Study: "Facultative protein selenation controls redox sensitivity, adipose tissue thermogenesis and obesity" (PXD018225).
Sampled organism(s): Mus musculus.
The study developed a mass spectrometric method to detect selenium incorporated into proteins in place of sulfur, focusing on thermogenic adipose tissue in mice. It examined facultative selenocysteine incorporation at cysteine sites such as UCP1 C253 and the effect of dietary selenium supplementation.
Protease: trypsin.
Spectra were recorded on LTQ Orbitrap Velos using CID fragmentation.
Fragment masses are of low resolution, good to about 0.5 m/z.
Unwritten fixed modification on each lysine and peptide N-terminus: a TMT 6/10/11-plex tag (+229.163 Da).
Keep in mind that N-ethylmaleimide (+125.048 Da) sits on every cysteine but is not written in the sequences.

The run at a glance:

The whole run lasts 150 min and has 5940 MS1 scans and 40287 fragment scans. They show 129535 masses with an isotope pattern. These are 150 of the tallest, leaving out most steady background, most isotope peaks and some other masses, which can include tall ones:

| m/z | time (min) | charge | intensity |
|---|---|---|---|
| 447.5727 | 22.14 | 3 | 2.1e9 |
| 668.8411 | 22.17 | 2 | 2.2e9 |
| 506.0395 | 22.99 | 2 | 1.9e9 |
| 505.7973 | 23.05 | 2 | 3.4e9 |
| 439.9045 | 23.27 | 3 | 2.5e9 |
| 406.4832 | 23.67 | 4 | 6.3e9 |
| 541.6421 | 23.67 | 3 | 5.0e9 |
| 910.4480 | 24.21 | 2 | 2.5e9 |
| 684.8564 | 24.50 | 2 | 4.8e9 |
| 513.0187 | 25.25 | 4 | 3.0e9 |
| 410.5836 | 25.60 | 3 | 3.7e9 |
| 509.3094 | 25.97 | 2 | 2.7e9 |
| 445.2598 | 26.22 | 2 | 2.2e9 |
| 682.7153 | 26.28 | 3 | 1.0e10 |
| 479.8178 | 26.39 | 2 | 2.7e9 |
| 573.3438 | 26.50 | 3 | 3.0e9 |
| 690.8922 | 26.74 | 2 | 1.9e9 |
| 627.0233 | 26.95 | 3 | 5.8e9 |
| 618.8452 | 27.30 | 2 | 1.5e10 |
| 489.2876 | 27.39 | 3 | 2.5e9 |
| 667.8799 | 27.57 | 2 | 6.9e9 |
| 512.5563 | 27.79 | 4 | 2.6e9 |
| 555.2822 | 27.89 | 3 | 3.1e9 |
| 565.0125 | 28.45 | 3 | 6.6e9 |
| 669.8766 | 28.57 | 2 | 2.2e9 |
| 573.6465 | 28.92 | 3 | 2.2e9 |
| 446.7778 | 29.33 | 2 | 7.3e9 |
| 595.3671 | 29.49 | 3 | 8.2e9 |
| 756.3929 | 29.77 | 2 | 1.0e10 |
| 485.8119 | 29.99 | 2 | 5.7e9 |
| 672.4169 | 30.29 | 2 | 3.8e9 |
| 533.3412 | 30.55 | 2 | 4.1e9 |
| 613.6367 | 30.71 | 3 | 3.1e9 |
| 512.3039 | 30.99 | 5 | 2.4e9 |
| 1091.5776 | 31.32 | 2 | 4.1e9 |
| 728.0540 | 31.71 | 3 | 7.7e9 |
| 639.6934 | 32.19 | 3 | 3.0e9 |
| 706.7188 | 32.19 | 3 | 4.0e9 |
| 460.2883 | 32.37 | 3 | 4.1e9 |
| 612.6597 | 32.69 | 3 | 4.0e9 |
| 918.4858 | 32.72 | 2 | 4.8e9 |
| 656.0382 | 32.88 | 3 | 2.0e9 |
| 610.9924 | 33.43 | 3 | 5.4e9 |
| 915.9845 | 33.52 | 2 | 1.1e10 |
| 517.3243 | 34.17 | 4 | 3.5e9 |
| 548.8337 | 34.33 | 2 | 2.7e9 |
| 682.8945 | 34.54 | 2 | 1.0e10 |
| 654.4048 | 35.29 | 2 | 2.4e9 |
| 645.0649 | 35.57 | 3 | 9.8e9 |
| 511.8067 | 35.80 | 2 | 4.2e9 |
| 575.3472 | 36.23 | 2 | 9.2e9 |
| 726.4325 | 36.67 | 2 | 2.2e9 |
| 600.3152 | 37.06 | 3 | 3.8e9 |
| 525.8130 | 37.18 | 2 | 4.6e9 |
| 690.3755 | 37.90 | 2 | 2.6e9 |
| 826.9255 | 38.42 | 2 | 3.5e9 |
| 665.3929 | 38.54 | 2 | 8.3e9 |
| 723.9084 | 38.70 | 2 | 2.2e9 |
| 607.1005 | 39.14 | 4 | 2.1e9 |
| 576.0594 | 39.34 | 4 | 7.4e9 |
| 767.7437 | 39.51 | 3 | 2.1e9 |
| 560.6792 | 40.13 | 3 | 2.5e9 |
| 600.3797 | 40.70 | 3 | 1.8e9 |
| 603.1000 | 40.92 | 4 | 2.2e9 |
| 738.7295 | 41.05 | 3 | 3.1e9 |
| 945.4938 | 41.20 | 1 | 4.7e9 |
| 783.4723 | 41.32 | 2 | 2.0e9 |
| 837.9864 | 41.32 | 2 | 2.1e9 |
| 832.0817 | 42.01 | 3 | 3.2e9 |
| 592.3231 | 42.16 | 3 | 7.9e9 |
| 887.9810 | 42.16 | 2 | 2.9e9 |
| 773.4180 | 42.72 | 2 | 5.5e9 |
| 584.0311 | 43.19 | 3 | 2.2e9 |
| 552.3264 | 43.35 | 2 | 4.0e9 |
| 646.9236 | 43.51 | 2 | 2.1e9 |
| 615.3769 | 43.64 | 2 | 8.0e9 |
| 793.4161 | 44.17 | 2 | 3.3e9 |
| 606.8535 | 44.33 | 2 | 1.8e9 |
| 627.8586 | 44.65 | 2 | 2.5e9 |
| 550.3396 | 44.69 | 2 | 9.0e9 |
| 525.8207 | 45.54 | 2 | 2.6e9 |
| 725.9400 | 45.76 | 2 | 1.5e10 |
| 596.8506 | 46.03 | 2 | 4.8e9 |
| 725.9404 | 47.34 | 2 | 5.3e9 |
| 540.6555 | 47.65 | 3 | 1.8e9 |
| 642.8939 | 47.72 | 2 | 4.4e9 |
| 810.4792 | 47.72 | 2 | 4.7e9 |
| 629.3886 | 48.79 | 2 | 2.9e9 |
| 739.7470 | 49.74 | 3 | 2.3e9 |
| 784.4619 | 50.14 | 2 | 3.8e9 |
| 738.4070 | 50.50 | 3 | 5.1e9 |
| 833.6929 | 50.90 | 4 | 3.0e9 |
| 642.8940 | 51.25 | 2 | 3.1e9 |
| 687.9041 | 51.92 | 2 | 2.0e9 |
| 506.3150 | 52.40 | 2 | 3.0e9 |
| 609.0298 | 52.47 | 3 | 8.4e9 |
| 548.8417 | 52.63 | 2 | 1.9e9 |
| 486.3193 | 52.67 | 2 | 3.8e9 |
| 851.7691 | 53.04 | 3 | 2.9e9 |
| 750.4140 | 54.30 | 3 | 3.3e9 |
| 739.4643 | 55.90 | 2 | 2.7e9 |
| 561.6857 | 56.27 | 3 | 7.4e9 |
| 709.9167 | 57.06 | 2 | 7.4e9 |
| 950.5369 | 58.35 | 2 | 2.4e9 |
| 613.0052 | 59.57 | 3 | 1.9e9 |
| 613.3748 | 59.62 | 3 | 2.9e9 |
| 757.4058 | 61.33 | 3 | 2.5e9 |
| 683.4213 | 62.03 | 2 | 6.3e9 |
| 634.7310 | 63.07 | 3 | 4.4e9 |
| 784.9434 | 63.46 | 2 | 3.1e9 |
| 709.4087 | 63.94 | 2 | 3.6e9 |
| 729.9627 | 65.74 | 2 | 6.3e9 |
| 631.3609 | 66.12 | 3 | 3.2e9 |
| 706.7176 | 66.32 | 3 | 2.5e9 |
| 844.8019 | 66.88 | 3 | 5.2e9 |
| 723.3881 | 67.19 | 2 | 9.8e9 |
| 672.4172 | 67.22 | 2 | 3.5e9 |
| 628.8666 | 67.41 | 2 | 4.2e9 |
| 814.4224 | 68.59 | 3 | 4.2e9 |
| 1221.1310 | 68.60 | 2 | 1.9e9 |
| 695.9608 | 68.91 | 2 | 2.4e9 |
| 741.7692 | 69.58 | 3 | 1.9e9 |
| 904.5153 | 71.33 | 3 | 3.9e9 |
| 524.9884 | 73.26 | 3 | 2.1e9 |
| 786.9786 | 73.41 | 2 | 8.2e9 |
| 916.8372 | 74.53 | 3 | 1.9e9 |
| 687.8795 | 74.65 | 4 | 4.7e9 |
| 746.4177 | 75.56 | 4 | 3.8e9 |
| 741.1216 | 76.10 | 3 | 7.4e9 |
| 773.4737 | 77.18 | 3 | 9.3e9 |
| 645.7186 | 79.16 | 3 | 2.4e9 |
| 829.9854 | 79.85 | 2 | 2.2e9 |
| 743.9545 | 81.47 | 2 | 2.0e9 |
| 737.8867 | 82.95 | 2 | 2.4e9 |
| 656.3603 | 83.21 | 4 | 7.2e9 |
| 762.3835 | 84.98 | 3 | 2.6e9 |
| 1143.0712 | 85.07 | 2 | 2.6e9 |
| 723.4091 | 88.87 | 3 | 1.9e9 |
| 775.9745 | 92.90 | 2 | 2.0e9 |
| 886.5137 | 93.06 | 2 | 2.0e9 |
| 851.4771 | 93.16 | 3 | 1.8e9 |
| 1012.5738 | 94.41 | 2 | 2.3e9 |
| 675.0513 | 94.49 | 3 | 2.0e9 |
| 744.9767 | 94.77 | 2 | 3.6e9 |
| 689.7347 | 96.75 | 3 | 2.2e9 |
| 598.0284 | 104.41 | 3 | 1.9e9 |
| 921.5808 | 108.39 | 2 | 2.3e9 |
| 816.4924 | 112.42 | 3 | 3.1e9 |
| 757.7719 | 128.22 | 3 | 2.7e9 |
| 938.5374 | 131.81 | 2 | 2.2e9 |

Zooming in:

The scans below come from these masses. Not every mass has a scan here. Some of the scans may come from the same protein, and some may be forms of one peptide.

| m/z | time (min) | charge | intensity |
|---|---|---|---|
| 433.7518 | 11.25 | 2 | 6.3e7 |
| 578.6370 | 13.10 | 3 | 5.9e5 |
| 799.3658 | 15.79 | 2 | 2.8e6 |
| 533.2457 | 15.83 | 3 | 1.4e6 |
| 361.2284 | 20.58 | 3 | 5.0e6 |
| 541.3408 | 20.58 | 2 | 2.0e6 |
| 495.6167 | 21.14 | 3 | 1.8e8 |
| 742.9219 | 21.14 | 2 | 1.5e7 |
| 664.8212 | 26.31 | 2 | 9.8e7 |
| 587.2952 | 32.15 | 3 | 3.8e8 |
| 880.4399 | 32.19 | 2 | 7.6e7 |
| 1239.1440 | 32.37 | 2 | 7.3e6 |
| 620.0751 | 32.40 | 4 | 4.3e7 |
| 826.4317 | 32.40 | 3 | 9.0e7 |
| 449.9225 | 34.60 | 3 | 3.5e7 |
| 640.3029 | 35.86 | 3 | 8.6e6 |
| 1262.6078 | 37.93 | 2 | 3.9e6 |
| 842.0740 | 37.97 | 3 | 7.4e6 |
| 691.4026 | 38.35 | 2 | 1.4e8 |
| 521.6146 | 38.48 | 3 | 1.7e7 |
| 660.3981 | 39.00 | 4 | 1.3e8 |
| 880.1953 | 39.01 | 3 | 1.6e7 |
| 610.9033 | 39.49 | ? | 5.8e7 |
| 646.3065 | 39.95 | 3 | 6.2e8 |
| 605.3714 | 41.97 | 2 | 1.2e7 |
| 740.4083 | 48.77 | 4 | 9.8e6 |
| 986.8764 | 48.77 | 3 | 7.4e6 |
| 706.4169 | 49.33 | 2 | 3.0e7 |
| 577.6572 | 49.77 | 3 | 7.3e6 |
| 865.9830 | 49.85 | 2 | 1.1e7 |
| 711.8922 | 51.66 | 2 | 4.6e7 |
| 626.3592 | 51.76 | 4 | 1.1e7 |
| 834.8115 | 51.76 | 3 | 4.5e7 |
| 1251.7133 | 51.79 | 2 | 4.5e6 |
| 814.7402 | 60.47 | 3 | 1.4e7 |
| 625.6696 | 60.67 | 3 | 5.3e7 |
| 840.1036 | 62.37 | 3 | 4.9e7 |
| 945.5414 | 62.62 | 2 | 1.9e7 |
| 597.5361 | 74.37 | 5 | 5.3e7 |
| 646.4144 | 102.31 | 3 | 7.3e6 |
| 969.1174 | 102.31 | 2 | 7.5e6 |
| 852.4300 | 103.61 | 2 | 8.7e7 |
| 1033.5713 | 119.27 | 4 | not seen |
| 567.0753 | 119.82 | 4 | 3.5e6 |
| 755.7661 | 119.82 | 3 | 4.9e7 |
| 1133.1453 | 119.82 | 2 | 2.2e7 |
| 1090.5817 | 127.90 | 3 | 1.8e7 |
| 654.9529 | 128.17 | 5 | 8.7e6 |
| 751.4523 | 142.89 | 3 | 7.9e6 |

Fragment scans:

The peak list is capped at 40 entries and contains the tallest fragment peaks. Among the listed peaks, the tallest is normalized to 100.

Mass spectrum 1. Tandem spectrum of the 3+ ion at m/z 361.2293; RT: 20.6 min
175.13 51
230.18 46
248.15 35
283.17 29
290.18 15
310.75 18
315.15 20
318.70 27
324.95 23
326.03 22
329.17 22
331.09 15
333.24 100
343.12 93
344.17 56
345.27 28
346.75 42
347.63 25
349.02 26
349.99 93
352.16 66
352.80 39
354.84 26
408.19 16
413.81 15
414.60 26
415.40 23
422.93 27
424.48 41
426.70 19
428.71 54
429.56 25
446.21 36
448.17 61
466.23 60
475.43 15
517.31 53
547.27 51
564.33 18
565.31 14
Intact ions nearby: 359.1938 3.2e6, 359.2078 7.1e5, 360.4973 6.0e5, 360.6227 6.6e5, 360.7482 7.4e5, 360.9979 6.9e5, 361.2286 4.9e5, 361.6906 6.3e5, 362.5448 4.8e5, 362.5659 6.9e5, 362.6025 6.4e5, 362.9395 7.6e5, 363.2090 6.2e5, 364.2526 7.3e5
Call: VHVAASLR (0.95)
From: Focadhesin (Focad, A2AKG8)
Explained peaks: y1 (175.13); b3^2 (283.17); b4^2 (318.70); b1 (329.17); y4 (446.21); b2 (466.23); y5 (517.31)

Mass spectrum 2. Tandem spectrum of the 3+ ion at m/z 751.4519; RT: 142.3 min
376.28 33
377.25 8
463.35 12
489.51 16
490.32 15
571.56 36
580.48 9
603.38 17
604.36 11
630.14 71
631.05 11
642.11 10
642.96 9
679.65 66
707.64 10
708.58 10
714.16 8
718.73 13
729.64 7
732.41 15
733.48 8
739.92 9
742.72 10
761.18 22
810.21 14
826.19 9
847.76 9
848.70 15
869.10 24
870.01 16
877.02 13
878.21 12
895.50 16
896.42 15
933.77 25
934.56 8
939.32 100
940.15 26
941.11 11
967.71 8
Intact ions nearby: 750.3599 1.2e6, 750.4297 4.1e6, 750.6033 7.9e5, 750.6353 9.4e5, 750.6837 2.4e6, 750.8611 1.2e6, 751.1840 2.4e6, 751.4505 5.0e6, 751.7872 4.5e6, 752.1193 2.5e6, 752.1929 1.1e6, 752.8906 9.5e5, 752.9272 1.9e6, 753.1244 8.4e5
Call: VIPAVSISYVVYENLK (0.90)
From: Mitochondrial adenyl nucleotide antiporter SLC25A25 (Slc25a25, A2ASZ8)
Explained peaks: y1 (376.28); y1 iso1 (377.25); b9-H2O^2 (571.56); b9^2 (580.48); y3 (603.38); b10^2 (630.14); b11^2 (679.65); y4 (732.41); y4 iso1 (733.48); b12^2 (761.18); y5 (895.50); b15^2 (939.32)

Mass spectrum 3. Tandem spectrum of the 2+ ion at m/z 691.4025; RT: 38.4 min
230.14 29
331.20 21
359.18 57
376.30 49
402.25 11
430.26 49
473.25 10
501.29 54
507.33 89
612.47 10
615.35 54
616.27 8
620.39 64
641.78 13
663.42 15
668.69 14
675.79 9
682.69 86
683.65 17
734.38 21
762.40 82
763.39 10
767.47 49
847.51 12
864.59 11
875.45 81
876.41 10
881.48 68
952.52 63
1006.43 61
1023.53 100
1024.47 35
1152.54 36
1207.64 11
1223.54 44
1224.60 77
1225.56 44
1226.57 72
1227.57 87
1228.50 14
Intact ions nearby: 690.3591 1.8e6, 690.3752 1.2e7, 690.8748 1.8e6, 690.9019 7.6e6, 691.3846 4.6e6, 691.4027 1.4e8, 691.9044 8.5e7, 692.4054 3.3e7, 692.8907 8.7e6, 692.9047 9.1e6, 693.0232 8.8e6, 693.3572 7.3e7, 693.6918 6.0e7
Call: EAANFIMK (0.99)
From: Phosphatidylinositol 4-kinase alpha (Pi4ka, E9Q3L2)
Explained peaks: a1 (331.20); b1 (359.18); y1 (376.30); a2 (402.25); b2 (430.26); a3 (473.25); b3 (501.29); y2 (507.33); b4 (615.35); b4 iso1 (616.27); y3 (620.39); precursor-H2O^2 (682.69); a5 (734.38); b5 (762.40); b5 iso1 (763.39); y4 (767.47); a6 (847.51); b6 (875.45); b6 iso1 (876.41); y5 (881.48); y6 (952.52); b7 (1006.43); y7 (1023.53); y7 iso1 (1024.47)

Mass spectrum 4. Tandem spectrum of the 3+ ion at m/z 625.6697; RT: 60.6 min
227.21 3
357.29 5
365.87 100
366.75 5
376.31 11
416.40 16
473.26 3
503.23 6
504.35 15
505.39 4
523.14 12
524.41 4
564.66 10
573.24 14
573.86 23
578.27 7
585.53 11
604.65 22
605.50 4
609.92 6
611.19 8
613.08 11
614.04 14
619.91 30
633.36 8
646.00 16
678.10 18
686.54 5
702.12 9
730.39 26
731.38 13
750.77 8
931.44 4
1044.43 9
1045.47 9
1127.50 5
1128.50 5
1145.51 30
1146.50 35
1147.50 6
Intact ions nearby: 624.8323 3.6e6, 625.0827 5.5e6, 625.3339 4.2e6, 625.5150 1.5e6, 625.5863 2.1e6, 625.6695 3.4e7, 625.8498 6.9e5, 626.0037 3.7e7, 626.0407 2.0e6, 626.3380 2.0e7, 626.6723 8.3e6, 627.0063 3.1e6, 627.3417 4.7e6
Call: no confident match

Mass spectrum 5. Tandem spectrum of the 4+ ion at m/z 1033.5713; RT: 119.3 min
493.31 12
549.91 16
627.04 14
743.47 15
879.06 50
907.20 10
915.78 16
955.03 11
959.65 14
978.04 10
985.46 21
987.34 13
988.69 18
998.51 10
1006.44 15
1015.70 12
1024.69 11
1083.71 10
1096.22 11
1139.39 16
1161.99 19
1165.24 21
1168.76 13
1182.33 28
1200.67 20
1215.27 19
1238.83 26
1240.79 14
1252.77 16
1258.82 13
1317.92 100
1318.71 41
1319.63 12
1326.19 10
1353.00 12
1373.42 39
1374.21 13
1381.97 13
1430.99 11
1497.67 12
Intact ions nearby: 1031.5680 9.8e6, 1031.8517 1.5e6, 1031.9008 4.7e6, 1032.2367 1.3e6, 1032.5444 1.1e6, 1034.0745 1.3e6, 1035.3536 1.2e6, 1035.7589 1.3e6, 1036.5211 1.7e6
Call: LNATNIELATVQPGQNFHMFTKEELEEVIK (0.99)
From: Proteasome subunit alpha type-5 (Psma5, Q9Z2U1)
Explained peaks: b5 (743.47); y18^3 (879.06); y6 (959.65); b7 (985.46); b25^3 (1096.22); b27^3 (1182.33); y8-NH3 (1200.67); b28^3 (1215.27); y16^2 (1240.79); b10-H2O or b29^3 (1252.77); y18^2 (1317.92); y19^2 (1381.97)

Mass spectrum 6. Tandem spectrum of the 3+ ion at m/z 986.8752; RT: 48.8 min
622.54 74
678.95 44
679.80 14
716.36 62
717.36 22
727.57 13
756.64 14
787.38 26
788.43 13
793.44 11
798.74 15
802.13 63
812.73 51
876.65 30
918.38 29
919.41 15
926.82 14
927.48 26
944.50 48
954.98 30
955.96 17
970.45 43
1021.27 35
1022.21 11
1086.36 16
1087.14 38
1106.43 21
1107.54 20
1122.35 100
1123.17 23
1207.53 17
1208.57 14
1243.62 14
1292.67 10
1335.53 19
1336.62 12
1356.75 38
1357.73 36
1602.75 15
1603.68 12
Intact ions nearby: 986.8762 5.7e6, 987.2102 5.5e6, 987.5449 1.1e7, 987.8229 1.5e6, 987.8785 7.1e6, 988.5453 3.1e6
Call: KASPGTQDLPGIQTGMMAPENK (0.99)
From: Centrosomal protein of 170 kDa (Cep170, Q6A065)
Explained peaks: b8^2 (622.54); b9^2 (678.95); y4 (716.36); y4 iso1 (717.36); b10^2 (727.57); y5 (787.38); y5 iso1 (788.43); y13^2 (802.13); b12^2 (812.73); b13^2 (876.65); y6 (918.38); y6 iso1 (919.41); b14^2 (927.48); b16^2 (1021.27); b17^2 (1086.36); y8 (1106.43); b18^2 (1122.35); y9 (1207.53); y9 iso1 (1208.57); b8 (1243.62); y10 (1335.53); y10 iso1 (1336.62); b9 (1356.75); b9 iso1 (1357.73); y13 (1602.75); y13 iso1 (1603.68)

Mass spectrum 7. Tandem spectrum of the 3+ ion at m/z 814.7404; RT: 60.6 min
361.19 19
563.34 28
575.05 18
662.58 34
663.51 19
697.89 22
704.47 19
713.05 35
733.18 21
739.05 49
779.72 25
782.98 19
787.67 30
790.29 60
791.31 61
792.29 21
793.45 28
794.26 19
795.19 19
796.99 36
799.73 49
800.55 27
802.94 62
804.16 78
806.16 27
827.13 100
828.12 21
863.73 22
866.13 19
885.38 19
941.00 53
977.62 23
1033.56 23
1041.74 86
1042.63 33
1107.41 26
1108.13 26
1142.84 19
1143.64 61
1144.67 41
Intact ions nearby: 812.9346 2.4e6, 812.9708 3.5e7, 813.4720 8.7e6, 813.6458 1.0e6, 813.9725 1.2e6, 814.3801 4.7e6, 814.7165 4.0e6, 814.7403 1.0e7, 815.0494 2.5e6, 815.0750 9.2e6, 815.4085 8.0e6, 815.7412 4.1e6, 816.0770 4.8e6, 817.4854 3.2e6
Call: SMDKNGTMTIDWNEWR (0.90)
From: Mitochondrial adenyl nucleotide antiporter SLC25A25 (Slc25a25, A2ASZ8)
Explained peaks: y2 (361.19); b3 (563.34); b8^2 (662.58); b9^2 (713.05); y5 (790.29); b11^2 (827.13); b14^2 (1041.74)

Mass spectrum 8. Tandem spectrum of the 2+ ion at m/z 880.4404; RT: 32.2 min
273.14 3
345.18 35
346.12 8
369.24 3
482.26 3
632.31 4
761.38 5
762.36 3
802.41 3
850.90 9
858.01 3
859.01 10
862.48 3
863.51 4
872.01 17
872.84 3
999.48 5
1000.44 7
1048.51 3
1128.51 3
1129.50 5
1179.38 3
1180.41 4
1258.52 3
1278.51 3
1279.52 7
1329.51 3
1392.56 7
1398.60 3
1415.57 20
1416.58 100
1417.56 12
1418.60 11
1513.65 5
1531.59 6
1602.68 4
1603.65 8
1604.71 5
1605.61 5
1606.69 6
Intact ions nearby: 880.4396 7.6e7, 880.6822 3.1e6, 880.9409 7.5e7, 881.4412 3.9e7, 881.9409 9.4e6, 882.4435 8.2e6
Call: N(+0.98)SAEETWMVIHGR (0.99)
From: Cytochrome b5 type B (Cyb5b, Q9CQX2)
Explained peaks: b1 (345.18); y3 (369.24); y4 (482.26); b4 (632.31); b5 (761.38); b6 (862.48); y8 (999.48); b7 (1048.51); y9 (1128.51); b8 (1179.38); b9 (1278.51); y12-NH3 (1398.60); y12 (1415.57)

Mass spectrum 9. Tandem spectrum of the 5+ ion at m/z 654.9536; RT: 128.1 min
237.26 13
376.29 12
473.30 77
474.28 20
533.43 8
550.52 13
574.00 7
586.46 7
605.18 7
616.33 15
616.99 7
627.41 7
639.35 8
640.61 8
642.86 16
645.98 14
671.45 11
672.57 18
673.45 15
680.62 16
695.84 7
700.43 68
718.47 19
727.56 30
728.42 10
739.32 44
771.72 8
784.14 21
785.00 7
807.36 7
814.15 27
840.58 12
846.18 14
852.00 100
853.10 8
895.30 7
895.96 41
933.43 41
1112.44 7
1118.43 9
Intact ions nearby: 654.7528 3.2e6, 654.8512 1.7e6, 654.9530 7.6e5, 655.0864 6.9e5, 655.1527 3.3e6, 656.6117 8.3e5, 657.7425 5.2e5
Call: ICEDSSELLDSDALNRPLNIMIPK via the M+1 peak (0.85)
From: Transportin-2 (Tnpo2, Q99LG2)
Explained peaks: y2^2 (237.26); y1 (376.29); y2 (473.30); y2 iso1 (474.28); y3 (586.46); b8^2 (616.33); y15^3 (642.86); y16^3 (680.62); b3 (700.43); y17^3 (718.47); b7 (1118.43)

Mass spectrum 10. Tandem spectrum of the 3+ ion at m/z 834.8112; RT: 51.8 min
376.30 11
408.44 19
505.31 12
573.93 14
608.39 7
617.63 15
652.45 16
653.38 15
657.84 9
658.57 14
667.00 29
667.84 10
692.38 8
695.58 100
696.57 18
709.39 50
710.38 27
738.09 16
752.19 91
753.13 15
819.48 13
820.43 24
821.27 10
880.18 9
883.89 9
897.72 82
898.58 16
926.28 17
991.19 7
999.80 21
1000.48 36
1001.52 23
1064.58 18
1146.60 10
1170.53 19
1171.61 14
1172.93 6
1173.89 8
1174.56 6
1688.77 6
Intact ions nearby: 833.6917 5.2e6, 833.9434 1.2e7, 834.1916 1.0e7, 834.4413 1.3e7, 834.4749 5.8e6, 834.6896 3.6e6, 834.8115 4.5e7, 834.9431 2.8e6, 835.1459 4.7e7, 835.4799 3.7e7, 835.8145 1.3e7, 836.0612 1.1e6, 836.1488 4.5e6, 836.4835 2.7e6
Call: KLDTTESVGIYQGFEK (0.99)
From: Protein kinase C delta type (Prkcd, P28867)
Explained peaks: y1 (376.30); b3^2 (408.44); y2 (505.31); b6^2 (573.93); b7-H2O^2 (608.39); b7^2 (617.63); y3 (652.45); b8-H2O^2 (657.84); b8^2 (667.00); y4-NH3 (692.38); b9^2 (695.58); y4 (709.39); y4 iso1 (710.38); b10^2 (752.19); y5-H2O (819.48); y5-NH3 (820.43); y5-NH3 iso1 (821.27); b12^2 (897.72); b13^2 (926.28); b14^2 (999.80); y6 (1000.48); y6 iso1 (1001.52); b6 (1146.60); y8 (1170.53); y8 iso1 (1171.61)

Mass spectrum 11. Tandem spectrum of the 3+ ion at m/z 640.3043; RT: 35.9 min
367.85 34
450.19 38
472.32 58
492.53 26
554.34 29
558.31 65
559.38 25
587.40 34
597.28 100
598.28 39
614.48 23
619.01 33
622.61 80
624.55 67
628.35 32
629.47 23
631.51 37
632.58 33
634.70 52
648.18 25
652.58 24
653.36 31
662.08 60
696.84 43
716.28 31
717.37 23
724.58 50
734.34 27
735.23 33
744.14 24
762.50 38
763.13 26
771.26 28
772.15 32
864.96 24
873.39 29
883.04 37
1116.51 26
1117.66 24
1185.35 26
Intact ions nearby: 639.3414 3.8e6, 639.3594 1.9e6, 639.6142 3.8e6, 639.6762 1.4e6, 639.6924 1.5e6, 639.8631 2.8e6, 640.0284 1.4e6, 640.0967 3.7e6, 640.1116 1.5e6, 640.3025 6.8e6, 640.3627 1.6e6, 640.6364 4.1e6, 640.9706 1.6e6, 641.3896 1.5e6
Call: NQPFCDGS(-18.01)HFFQR (0.80); alternatively NQPFCD(-18.01)GSHFFQR (0.10)
Same sequence; the site is what is uncertain.
From: CDGSH iron-sulfur domain-containing protein 3, mitochondrial (Cisd3, B1AR13)
Explained peaks for the first candidate: y5^2 (367.85); y3 (450.19); b2 (472.32); y4 (597.28); y4 iso1 (598.28); b9^2 (662.08); b4 or y5-H2O (716.28); y11^2 (724.58); y5 (734.34); b10^2 (735.23); b7 (1116.51); b7 iso1 (1117.66); b8 (1185.35)

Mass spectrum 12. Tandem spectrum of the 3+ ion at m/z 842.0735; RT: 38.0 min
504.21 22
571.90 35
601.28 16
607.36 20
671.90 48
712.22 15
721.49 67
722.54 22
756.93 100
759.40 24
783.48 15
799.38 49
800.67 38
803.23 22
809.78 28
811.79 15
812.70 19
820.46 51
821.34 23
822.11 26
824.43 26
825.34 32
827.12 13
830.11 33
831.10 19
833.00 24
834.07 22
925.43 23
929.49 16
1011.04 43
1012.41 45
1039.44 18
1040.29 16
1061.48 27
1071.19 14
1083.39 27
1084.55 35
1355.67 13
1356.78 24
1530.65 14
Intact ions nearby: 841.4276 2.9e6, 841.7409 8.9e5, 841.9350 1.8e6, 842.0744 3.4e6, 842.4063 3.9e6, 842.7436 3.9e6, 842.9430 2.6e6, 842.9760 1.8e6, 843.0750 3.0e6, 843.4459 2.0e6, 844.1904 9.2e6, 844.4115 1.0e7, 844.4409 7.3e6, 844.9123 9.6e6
Call: AATQGNGELAAEVASSNGYTCR (0.90)
From: SUN domain-containing protein 1 (Sun1, Q9D666)
Explained peaks: y3 (504.21); b10^2 (571.90); b4 (601.28); b11^2 (607.36); b12^2 (671.90); b13^2 (721.49); b14^2 (756.93); b15^2 (800.67); y7 (925.43); b18^2 (929.49); b19^2 (1011.04); y8 (1012.41); b20^2 (1061.48); y9 (1083.39)

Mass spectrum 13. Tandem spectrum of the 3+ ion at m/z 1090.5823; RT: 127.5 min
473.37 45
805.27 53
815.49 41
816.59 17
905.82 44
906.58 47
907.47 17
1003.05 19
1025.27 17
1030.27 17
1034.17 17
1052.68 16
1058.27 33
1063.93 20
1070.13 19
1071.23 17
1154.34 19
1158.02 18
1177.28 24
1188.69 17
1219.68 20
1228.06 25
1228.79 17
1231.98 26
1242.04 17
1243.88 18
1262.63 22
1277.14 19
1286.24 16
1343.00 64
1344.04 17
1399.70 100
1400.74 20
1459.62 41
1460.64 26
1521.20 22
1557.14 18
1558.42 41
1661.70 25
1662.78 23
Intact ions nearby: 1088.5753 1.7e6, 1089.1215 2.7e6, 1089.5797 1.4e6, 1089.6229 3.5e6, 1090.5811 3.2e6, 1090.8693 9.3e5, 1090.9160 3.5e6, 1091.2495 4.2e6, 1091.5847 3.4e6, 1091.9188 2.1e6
Call: ICEDSSELLDSDALNRPLNIMIPK (0.90)
From: Transportin-2 (Tnpo2, Q99LG2)
Explained peaks: y2 (473.37); y12^2 (805.27); b4 (815.49); b4 iso1 (816.59); y14^2 (905.82); b16^2 (1058.27); y20^2 (1228.06); b21^2 (1343.00); b10 (1459.62); b10 iso1 (1460.64); b12 (1661.70); b12 iso1 (1662.78)

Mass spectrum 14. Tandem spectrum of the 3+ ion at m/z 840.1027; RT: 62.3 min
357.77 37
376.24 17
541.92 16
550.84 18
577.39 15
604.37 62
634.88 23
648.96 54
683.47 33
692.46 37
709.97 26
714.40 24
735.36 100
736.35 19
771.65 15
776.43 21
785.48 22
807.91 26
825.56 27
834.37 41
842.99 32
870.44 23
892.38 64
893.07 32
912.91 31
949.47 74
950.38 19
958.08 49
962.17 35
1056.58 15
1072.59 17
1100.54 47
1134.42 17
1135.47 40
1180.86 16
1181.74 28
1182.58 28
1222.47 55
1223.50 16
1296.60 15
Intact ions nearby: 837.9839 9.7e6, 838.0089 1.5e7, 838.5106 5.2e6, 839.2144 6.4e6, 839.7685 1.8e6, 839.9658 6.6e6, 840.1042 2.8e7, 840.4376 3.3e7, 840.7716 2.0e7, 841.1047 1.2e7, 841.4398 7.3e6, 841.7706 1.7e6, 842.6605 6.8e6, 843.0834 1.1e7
Call: NRVDTSPTPVSWDVMCK (0.99)
From: NADH dehydrogenase [ubiquinone] 1 beta subcomplex subunit 8, mitochondrial (Ndufb8, Q9D6J5)
Explained peaks: b4^2 (357.77); y1 (376.24); b8-H2O^2 (541.92); b8^2 (550.84); y2 (604.37); b10^2 (648.96); b11-H2O^2 (683.47); b11^2 (692.46); y9^2 (709.97); b4 (714.40); y3 (735.36); y3 iso1 (736.35); b12-H2O^2 (776.43); b12^2 (785.48); y4 (834.37); b13^2 (842.99); b14^2 (892.38); y5 (949.47); y5 iso1 (950.38); b15^2 (958.08); b8 (1100.54); y6 (1135.47); y7 (1222.47); y7 iso1 (1223.50); b10 (1296.60)

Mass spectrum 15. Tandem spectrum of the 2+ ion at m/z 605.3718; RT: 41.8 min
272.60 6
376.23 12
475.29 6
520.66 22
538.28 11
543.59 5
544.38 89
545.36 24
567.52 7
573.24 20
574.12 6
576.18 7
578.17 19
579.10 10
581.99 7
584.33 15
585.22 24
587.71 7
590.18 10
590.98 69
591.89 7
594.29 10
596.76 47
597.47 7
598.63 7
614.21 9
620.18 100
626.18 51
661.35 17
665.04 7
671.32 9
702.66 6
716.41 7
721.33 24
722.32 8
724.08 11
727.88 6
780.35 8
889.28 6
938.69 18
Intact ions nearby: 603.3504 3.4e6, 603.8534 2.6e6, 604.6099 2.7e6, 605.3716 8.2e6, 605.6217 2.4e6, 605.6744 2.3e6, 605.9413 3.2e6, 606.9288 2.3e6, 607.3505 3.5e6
Call: not identified

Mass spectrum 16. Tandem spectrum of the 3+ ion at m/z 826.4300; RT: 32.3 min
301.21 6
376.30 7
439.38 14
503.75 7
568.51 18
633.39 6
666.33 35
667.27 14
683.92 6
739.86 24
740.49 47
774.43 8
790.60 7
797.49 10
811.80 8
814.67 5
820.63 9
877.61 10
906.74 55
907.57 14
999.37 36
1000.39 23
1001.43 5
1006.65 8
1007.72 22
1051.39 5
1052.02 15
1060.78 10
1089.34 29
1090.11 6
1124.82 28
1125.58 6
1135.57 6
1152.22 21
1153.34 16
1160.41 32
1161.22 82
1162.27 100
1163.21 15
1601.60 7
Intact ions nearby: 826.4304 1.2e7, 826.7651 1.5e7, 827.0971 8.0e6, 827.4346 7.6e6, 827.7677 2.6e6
Call: AYSDMSDLTEEESGKK (0.99)
From: Regulator of microtubule dynamics protein 3 (Rmdn3, Q3UJU9)
Explained peaks: b1 (301.21); y1 (376.30); y4^2 (439.38); y5^2 (503.75); y6^2 (568.51); b4 (666.33); b4 iso1 (667.27); y9^2 (739.86); y3 (790.60); y10^2 or b5 (797.49); precursor-H2O^3 (820.63); y4 (877.61); y12^2 (906.74); b7 (999.37); b7 iso1 (1000.39); y5 (1006.65); y14^2 (1007.72); b15^2 (1051.39); y15^2 (1089.34); y6 (1135.57)

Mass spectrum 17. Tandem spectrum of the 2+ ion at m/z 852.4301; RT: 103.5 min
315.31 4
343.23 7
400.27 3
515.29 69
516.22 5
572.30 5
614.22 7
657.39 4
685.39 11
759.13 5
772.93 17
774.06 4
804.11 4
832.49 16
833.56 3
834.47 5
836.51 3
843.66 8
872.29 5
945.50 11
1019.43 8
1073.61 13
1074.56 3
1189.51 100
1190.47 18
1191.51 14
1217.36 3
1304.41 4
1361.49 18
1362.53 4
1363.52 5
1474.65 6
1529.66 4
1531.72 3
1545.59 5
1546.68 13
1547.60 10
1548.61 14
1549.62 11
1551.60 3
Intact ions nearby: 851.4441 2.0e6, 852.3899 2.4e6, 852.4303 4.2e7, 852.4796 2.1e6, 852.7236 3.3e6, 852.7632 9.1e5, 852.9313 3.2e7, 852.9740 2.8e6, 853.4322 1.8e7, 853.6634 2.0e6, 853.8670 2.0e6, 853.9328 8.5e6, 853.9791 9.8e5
Call: LGDGLFLQCCR (0.99)
From: Isocitrate dehydrogenase [NAD] subunit gamma 1, mitochondrial (Idh3g, P70404)
Explained peaks: a1 (315.31); b1 (343.23); b2 (400.27); b3 (515.29); b3 iso1 (516.22); b4 (572.30); y3-NH3 (614.22); a5 (657.39); b5 (685.39); y4 (759.13); b6 (832.49); b6 iso1 (833.56); y5 (872.29); b7 (945.50); y6 (1019.43); b8 (1073.61); b8 iso1 (1074.56); y8 (1189.51); y8 iso1 (1190.47); y9 (1304.41); y10 (1361.49); y10 iso1 (1362.53); b10 (1529.66)

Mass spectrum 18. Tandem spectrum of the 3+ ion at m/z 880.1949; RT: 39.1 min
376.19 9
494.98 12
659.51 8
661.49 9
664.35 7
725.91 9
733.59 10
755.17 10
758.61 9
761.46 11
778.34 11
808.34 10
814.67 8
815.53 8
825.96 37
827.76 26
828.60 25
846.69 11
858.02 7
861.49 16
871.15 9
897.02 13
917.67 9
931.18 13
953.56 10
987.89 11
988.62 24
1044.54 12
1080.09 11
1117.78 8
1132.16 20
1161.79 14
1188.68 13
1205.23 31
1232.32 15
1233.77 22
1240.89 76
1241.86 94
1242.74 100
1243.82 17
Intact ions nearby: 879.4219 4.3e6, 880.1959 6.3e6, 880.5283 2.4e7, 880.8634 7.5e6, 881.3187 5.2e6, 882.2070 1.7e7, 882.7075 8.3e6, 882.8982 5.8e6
Call: SYALNGKEEAEAALKK (0.99)
From: Regulator of microtubule dynamics protein 3 (Rmdn3, Q3UJU9)
Explained peaks: y1 (376.19); y5^2 (494.98); y8^2 (659.51); b8^2 (661.49); b4 (664.35); b9^2 (725.91); y2 (733.59); b15^3 (755.17); b10^2 (761.46); b5 (778.34); b11^2 (825.96); y3 (846.69); b12^2 (861.49); b13^2 (897.02); y4 (917.67); y11^2 (931.18); b14^2 (953.56); y12^2 (987.89); y5 (988.62); y13^2 (1044.54); y14^2 (1080.09); y6 (1117.78); b15^2 (1132.16); y15^2 (1161.79); y7 (1188.68)

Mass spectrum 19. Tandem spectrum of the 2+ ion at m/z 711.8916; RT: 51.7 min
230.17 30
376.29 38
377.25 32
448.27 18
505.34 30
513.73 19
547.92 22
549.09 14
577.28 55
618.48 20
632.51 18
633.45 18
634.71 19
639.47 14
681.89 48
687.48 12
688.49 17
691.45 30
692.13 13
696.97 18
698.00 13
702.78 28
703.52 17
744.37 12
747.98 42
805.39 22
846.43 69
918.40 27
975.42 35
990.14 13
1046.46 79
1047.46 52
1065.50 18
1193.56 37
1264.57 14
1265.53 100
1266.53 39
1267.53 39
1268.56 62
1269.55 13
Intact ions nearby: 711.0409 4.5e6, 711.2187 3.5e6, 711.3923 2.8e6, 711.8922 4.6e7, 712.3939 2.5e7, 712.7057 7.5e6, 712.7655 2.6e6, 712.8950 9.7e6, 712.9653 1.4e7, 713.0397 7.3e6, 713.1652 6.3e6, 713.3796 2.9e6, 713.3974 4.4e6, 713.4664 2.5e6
Call: FAECLEK (0.99)
From: Serine/arginine repetitive matrix protein 1 (Srrm1, Q52KI8)
Explained peaks: y1 (376.29); b2 (448.27); y2 (505.34); b3 (577.28); y3 (618.48); precursor-H2O^2 (702.78); b4 (805.39); y4 (846.43); b5 (918.40); y5 (975.42); y6 (1046.46)

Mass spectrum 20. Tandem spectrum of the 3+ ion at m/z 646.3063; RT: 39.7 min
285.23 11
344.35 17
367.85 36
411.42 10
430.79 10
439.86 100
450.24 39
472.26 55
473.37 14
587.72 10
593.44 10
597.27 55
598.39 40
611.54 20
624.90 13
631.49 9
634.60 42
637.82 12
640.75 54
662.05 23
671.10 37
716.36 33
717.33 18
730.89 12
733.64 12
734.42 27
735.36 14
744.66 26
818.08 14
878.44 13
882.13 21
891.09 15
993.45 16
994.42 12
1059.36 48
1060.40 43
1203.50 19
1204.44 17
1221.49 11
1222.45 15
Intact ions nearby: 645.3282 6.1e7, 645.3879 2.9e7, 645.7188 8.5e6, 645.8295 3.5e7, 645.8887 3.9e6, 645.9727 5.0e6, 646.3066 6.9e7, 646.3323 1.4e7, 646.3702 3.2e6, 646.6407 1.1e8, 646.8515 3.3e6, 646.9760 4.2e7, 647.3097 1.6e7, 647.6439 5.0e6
Call: NQPFCDGSHFFQR (0.99)
From: CDGSH iron-sulfur domain-containing protein 3, mitochondrial (Cisd3, B1AR13)
Explained peaks: y2-H2O or b3^2 (285.23); b1 (344.35); y5^2 (367.85); y6^2 (411.42); y7-H2O^2 (430.79); y7^2 (439.86); y3 (450.24); b2 (472.26); b2 iso1 (473.37); b8-H2O^2 (593.44); y4 (597.27); y9^2 (611.54); b9^2 (671.10); b4 (716.36); y11^2 (733.64); y5 (734.42); y5 iso1 (735.36); b10^2 (744.66); b11^2 (818.08); y7 (878.44); b12^2 (882.13); y8 (993.45); y8 iso1 (994.42); b6 (1059.36); b8 (1203.50); b8 iso1 (1204.44); y9 (1221.49)

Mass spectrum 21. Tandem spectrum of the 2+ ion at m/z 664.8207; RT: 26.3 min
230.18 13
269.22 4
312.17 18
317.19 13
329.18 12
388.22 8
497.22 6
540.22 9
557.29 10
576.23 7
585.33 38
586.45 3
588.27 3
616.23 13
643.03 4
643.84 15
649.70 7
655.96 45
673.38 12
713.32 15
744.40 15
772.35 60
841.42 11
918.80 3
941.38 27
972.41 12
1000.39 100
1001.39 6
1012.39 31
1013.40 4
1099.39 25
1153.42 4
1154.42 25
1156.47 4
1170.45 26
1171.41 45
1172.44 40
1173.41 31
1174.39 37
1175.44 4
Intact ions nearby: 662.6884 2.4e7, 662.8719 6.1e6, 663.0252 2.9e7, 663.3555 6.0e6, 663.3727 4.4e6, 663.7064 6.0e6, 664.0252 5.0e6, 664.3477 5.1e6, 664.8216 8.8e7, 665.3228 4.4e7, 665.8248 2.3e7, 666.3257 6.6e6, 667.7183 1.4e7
Call: SACGVCPGR (0.99)
From: Large ribosomal subunit protein eL34 (Rpl34, Q9D1R9)
Explained peaks: y3-NH3 (312.17); b1 (317.19); y3 (329.18); b2 (388.22); y4-NH3 (540.22); y4 (557.29); a3 (588.27); b3 (616.23); precursor-H2O^2 (655.96); b4 (673.38); y6 (713.32); a5 (744.40); b5 (772.35); y7 (941.38); a6 (972.41); b6 (1000.39); b6 iso1 (1001.39); y8 (1012.39); y8 iso1 (1013.40); b8 (1154.42)

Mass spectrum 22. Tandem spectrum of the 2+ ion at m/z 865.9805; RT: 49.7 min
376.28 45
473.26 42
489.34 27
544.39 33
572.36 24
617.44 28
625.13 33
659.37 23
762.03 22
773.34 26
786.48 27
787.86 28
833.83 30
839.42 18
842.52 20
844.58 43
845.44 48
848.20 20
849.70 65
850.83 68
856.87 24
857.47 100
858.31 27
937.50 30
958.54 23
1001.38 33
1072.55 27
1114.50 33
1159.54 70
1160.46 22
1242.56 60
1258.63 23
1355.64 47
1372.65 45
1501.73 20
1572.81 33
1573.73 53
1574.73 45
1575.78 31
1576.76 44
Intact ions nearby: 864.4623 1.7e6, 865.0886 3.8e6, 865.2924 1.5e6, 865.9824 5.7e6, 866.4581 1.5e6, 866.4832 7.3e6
Call: ENVSNCIQLK (0.99)
From: Malignant T-cell-amplified sequence 1 (Mcts1, Q9DB27)
Explained peaks: y1 (376.28); b2 (473.26); y2 (489.34); a3 (544.39); b3 (572.36); y3 (617.44); b4 (659.37); b5 (773.34); precursor-H2O^2 (856.87); y5 (958.54); b6 (1001.38); y6 (1072.55); b7 (1114.50); y7 (1159.54); y7 iso1 (1160.46); b8 (1242.56); y8 (1258.63); b9 (1355.64); y9 (1372.65)

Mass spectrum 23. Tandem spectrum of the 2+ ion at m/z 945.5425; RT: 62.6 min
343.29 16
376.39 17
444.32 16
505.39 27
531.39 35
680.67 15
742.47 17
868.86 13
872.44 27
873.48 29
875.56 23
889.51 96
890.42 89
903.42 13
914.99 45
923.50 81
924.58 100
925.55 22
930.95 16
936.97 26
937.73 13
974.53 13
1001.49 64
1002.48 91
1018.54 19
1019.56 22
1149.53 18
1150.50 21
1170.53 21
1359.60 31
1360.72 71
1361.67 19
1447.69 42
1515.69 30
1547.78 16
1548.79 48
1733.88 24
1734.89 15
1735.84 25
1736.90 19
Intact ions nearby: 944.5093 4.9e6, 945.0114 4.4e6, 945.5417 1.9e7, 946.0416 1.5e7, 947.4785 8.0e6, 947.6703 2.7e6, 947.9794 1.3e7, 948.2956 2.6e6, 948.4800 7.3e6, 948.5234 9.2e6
Call: ITSPLMEPSSIEK (0.99)
From: Proteasome subunit alpha type-5 (Psma5, Q9Z2U1)
Explained peaks: b1 (343.29); y1 (376.39); b2 (444.32); y2 (505.39); b3 (531.39); y10^2 (680.67); b6 (872.44); y6 (889.51); b7 (1001.49); y7 (1018.54); y8 (1149.53); y10 (1359.60); y12 (1547.78)

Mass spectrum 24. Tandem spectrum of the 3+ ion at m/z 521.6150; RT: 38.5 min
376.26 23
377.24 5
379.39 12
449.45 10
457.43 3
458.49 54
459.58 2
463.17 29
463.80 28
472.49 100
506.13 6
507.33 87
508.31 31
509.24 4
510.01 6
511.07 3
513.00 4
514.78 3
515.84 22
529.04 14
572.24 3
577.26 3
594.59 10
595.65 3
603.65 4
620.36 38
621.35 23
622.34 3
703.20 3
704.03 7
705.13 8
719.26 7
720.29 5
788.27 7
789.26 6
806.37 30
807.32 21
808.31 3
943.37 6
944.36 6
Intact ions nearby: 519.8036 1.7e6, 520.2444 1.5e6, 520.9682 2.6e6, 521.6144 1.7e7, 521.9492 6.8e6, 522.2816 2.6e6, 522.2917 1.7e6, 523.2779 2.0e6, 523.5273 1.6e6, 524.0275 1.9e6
Call: NCFSHLMK (0.99)
From: Mannose-6-phosphate isomerase (Mpi, Q924M7)
Explained peaks: y1 (376.26); y1 iso1 (377.24); y4^2 (379.39); b5-H2O^2 (463.17); b5^2 (472.49); y2 (507.33); y2 iso1 (508.31); precursor-H2O^3 (515.84); b6^2 (529.04); b2 (572.24); b7^2 (594.59); y3 (620.36); b3 (719.26); b4 (806.37); b5 (943.37)

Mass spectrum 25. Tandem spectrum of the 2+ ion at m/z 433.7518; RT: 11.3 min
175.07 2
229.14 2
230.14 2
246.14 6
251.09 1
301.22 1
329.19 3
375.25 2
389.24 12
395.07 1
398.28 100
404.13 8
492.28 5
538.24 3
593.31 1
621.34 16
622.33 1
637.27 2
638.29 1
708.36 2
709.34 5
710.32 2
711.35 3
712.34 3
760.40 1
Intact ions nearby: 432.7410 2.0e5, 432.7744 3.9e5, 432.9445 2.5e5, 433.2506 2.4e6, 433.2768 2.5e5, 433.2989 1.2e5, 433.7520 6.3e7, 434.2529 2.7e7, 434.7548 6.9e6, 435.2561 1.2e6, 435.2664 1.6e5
Call: APAPANP (0.85)
From: Unconventional myosin-VIIb (Myo7b, Q99MZ6)
Explained peaks: b2 or y4 (398.28)

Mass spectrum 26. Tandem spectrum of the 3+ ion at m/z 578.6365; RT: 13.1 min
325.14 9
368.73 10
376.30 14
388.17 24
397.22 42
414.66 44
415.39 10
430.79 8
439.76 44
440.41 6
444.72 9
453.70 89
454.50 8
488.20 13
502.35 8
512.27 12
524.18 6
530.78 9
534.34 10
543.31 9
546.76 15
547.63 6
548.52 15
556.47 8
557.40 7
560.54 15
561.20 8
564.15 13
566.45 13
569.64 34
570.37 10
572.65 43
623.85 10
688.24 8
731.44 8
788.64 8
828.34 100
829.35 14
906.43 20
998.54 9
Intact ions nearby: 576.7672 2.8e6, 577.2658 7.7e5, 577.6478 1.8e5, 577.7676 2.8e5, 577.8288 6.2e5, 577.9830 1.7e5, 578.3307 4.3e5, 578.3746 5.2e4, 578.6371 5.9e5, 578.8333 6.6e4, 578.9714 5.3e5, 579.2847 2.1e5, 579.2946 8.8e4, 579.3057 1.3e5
Call: GPAGHSGLPGADGAQGR (0.99)
From: Collagen type V alpha 3 chain (Col5a3, Q9JLI2)
Explained peaks: b5^2 (325.14); b6^2 (368.73); b7^2 (397.22); y9^2 (414.66); b8-H2O^2 (444.72); b8^2 (453.70); y5 (488.20); b9^2 (502.35); b4 (512.27); b10^2 (530.78); y12-H2O^2 (534.34); y12^2 (543.31); b11^2 (566.45); precursor-H2O^3 (572.65); b12^2 (623.85); b14^2 (688.24); y8 (731.44); y9 (828.34); y9 iso1 (829.35); b8 (906.43); y11 (998.54)

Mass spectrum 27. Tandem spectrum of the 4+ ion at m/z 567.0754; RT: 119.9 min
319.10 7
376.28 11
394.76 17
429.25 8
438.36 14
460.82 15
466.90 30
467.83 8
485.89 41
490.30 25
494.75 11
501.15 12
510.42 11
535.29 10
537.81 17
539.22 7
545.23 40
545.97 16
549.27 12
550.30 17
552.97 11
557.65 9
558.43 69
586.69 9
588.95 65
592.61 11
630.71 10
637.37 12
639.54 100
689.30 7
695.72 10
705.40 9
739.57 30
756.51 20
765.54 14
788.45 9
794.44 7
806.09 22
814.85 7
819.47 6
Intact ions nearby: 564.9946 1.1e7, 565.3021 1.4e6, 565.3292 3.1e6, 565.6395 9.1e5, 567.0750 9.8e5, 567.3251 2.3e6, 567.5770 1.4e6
Call: SSMPGVSLTPPVFVFNK (0.99)
From: Transmembrane and coiled-coil domain protein 3 (Tmcc3, Q8R310)
Explained peaks: y3^2 (319.10); y1 (376.28); b8-H2O^2 (485.89); y2 (490.30); b8^2 (494.75); b3 (535.29); b9^2 (545.23); y8^2 (588.95); y3 (637.37); y9^2 (639.54); b5 (689.30); y11^2 (739.57); b13-H2O^2 (756.51); b13^2 (765.54); b6 (788.45); b14-H2O^2 (806.09); b14^2 (814.85)

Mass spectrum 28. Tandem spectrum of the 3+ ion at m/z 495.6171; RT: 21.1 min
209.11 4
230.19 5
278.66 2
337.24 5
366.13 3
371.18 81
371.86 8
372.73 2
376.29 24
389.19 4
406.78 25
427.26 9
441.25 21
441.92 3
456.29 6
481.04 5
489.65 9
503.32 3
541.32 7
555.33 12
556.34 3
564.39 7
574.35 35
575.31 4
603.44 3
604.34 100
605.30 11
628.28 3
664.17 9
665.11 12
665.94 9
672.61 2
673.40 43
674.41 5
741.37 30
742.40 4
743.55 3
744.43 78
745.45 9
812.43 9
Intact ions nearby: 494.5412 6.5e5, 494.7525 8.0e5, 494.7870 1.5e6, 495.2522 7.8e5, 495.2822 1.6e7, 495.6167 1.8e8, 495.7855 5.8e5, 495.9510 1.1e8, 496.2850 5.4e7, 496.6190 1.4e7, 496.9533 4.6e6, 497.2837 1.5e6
Call: TATAVAHCK (0.99)
From: Small ribosomal subunit protein uS9 (Rps16, P14131)
Explained peaks: b4-H2O^2 (278.66); b5^2 (337.24); y3^2 (371.18); y1 (376.29); y4^2 (406.78); b7^2 (441.25); y5^2 (456.29); precursor-H2O^3 (489.65); b3 (503.32); b8^2 (555.33); b4 (574.35); b4 iso1 (575.31); y2 (604.34); y2 iso1 (605.30); b5 (673.40); b5 iso1 (674.41); y3 (741.37); y3 iso1 (742.40); b6 (744.43); b6 iso1 (745.45); y4 (812.43)

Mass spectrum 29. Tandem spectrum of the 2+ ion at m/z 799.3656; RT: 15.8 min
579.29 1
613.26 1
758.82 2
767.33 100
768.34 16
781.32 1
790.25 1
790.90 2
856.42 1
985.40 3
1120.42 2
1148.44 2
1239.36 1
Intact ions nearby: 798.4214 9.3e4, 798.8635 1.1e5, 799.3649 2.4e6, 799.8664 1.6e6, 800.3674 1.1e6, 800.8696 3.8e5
Call: EGYYNEYM(+15.99)QR (0.90)
From: Phosphoethanolamine/phosphocholine phosphatase (Phospho1, Q8R2H9)
Explained peaks: b3 (579.29); y4 (613.26); b6 (985.40)

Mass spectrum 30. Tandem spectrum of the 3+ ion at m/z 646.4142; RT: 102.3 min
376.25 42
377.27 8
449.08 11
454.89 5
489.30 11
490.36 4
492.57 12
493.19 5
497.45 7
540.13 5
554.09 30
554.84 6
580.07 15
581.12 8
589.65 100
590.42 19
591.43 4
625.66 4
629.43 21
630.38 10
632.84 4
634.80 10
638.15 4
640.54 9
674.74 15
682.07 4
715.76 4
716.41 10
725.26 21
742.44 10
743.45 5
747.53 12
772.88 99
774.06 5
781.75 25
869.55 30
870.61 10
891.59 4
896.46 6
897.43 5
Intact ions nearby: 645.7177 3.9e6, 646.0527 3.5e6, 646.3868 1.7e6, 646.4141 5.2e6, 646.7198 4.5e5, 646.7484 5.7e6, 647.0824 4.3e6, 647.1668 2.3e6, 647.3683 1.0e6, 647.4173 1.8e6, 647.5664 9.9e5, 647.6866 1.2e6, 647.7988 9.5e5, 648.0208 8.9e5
Call: LSPIQAGPLALGTLK (0.90)
From: Integrator complex assembly factor BRAT1 (Brat1, Q8C3R1)
Explained peaks: y1 (376.25); y1 iso1 (377.27); b7^2 (449.08); y2 (489.30); y2 iso1 (490.36); b8^2 (497.45); b9^2 (554.09); b10^2 (589.65); y4-H2O (629.43); y4-H2O iso1 (630.38); b12^2 (674.74); b13^2 (725.26); y5-H2O (742.44); b14-H2O^2 (772.88); b14^2 (781.75); b7 (896.46)

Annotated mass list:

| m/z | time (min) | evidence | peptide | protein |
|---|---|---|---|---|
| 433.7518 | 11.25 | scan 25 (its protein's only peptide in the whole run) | APAPANP | Myo7b (rests on one peptide) |
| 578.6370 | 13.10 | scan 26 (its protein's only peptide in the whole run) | GPAGHSGLPGADGAQGR | Col5a3 (rests on one peptide) |
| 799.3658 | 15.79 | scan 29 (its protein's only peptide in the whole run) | EGYYNEYM(+15.99)QR | Phospho1 (rests on one peptide) |
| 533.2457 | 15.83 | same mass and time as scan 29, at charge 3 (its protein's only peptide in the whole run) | EGYYNEYM(+15.99)QR | Phospho1 (rests on one peptide) |
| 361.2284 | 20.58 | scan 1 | VHVAASLR | Focad |
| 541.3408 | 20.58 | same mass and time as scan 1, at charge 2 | VHVAASLR | Focad |
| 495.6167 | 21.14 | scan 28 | TATAVAHCK | Rps16 |
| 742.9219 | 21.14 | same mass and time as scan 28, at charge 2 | TATAVAHCK | Rps16 |
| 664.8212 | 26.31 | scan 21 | SACGVCPGR | Rpl34 |
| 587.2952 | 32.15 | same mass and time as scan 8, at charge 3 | N(+0.98)SAEETWMVIHGR | Cyb5b |
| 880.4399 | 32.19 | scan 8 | N(+0.98)SAEETWMVIHGR | Cyb5b |
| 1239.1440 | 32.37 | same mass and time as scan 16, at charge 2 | AYSDMSDLTEEESGKK | Rmdn3 |
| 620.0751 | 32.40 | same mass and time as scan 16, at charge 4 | AYSDMSDLTEEESGKK | Rmdn3 |
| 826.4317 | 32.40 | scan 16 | AYSDMSDLTEEESGKK | Rmdn3 |
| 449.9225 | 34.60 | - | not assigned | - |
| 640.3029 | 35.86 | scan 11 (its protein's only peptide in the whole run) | NQPFCDGS(-18.01)HFFQR (site uncertain) | Cisd3 (rests on one peptide) |
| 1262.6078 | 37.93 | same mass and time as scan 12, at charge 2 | AATQGNGELAAEVASSNGYTCR | Sun1 |
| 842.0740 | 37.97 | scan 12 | AATQGNGELAAEVASSNGYTCR | Sun1 |
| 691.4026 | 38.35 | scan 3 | EAANFIMK | Pi4ka |
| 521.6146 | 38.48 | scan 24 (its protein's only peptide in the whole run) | NCFSHLMK | Mpi (rests on one peptide) |
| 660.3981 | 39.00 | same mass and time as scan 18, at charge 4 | SYALNGKEEAEAALKK | Rmdn3 |
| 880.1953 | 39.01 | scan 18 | SYALNGKEEAEAALKK | Rmdn3 |
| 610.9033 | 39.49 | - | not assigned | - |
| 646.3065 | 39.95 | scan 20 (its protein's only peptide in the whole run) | NQPFCDGSHFFQR | Cisd3 (rests on one peptide) |
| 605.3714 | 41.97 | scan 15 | not assigned | - |
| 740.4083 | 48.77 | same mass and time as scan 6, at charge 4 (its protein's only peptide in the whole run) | KASPGTQDLPGIQTGMMAPENK | Cep170 (rests on one peptide) |
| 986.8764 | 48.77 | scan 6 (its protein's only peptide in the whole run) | KASPGTQDLPGIQTGMMAPENK | Cep170 (rests on one peptide) |
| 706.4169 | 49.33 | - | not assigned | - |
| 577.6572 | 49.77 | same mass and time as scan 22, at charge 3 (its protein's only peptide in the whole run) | ENVSNCIQLK | Mcts1 (rests on one peptide) |
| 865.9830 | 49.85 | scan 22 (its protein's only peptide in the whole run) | ENVSNCIQLK | Mcts1 (rests on one peptide) |
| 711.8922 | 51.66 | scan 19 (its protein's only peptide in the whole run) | FAECLEK | Srrm1 (rests on one peptide) |
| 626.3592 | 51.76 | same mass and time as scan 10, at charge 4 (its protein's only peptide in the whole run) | KLDTTESVGIYQGFEK | Prkcd (rests on one peptide) |
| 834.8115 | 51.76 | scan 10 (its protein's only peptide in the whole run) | KLDTTESVGIYQGFEK | Prkcd (rests on one peptide) |
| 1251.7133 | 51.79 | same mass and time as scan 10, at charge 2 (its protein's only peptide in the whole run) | KLDTTESVGIYQGFEK | Prkcd (rests on one peptide) |
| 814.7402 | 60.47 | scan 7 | SMDKNGTMTIDWNEWR | Slc25a25 |
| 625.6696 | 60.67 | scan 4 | not assigned | - |
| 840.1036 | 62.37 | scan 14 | NRVDTSPTPVSWDVMCK | Ndufb8 |
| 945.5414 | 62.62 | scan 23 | ITSPLMEPSSIEK | Psma5 |
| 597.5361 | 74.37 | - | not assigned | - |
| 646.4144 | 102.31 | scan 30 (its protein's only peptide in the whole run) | LSPIQAGPLALGTLK | Brat1 (rests on one peptide) |
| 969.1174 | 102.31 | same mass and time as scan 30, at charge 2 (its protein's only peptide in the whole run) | LSPIQAGPLALGTLK | Brat1 (rests on one peptide) |
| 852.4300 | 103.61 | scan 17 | LGDGLFLQCCR | Idh3g |
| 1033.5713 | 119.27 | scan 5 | LNATNIELATVQPGQNFHMFTKEELEEVIK | Psma5 |
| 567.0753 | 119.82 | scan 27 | SSMPGVSLTPPVFVFNK | Tmcc3 |
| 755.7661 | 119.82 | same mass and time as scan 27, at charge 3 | SSMPGVSLTPPVFVFNK | Tmcc3 |
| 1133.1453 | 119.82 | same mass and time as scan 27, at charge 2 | SSMPGVSLTPPVFVFNK | Tmcc3 |
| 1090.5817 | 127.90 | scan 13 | ICEDSSELLDSDALNRPLNIMIPK | Tnpo2 |
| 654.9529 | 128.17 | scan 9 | ICEDSSELLDSDALNRPLNIMIPK via the M+1 peak | Tnpo2 |
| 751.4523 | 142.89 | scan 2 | VIPAVSISYVVYENLK | Slc25a25 |

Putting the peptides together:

- Scans 2 and 7: 2 peptides of Mitochondrial adenyl nucleotide antiporter SLC25A25 (Slc25a25, A2ASZ8). These scans cover residues 125-140 and 446-461 of its 469 residues.
- Scans 5 and 23: 2 peptides of Proteasome subunit alpha type-5 (Psma5, Q9Z2U1). These scans cover residues 54-66 and 210-239 of its 241 residues.
- Scans 16 and 18: 2 peptides of Regulator of microtubule dynamics protein 3 (Rmdn3, Q3UJU9). These scans cover residues 284-315 of its 470 residues.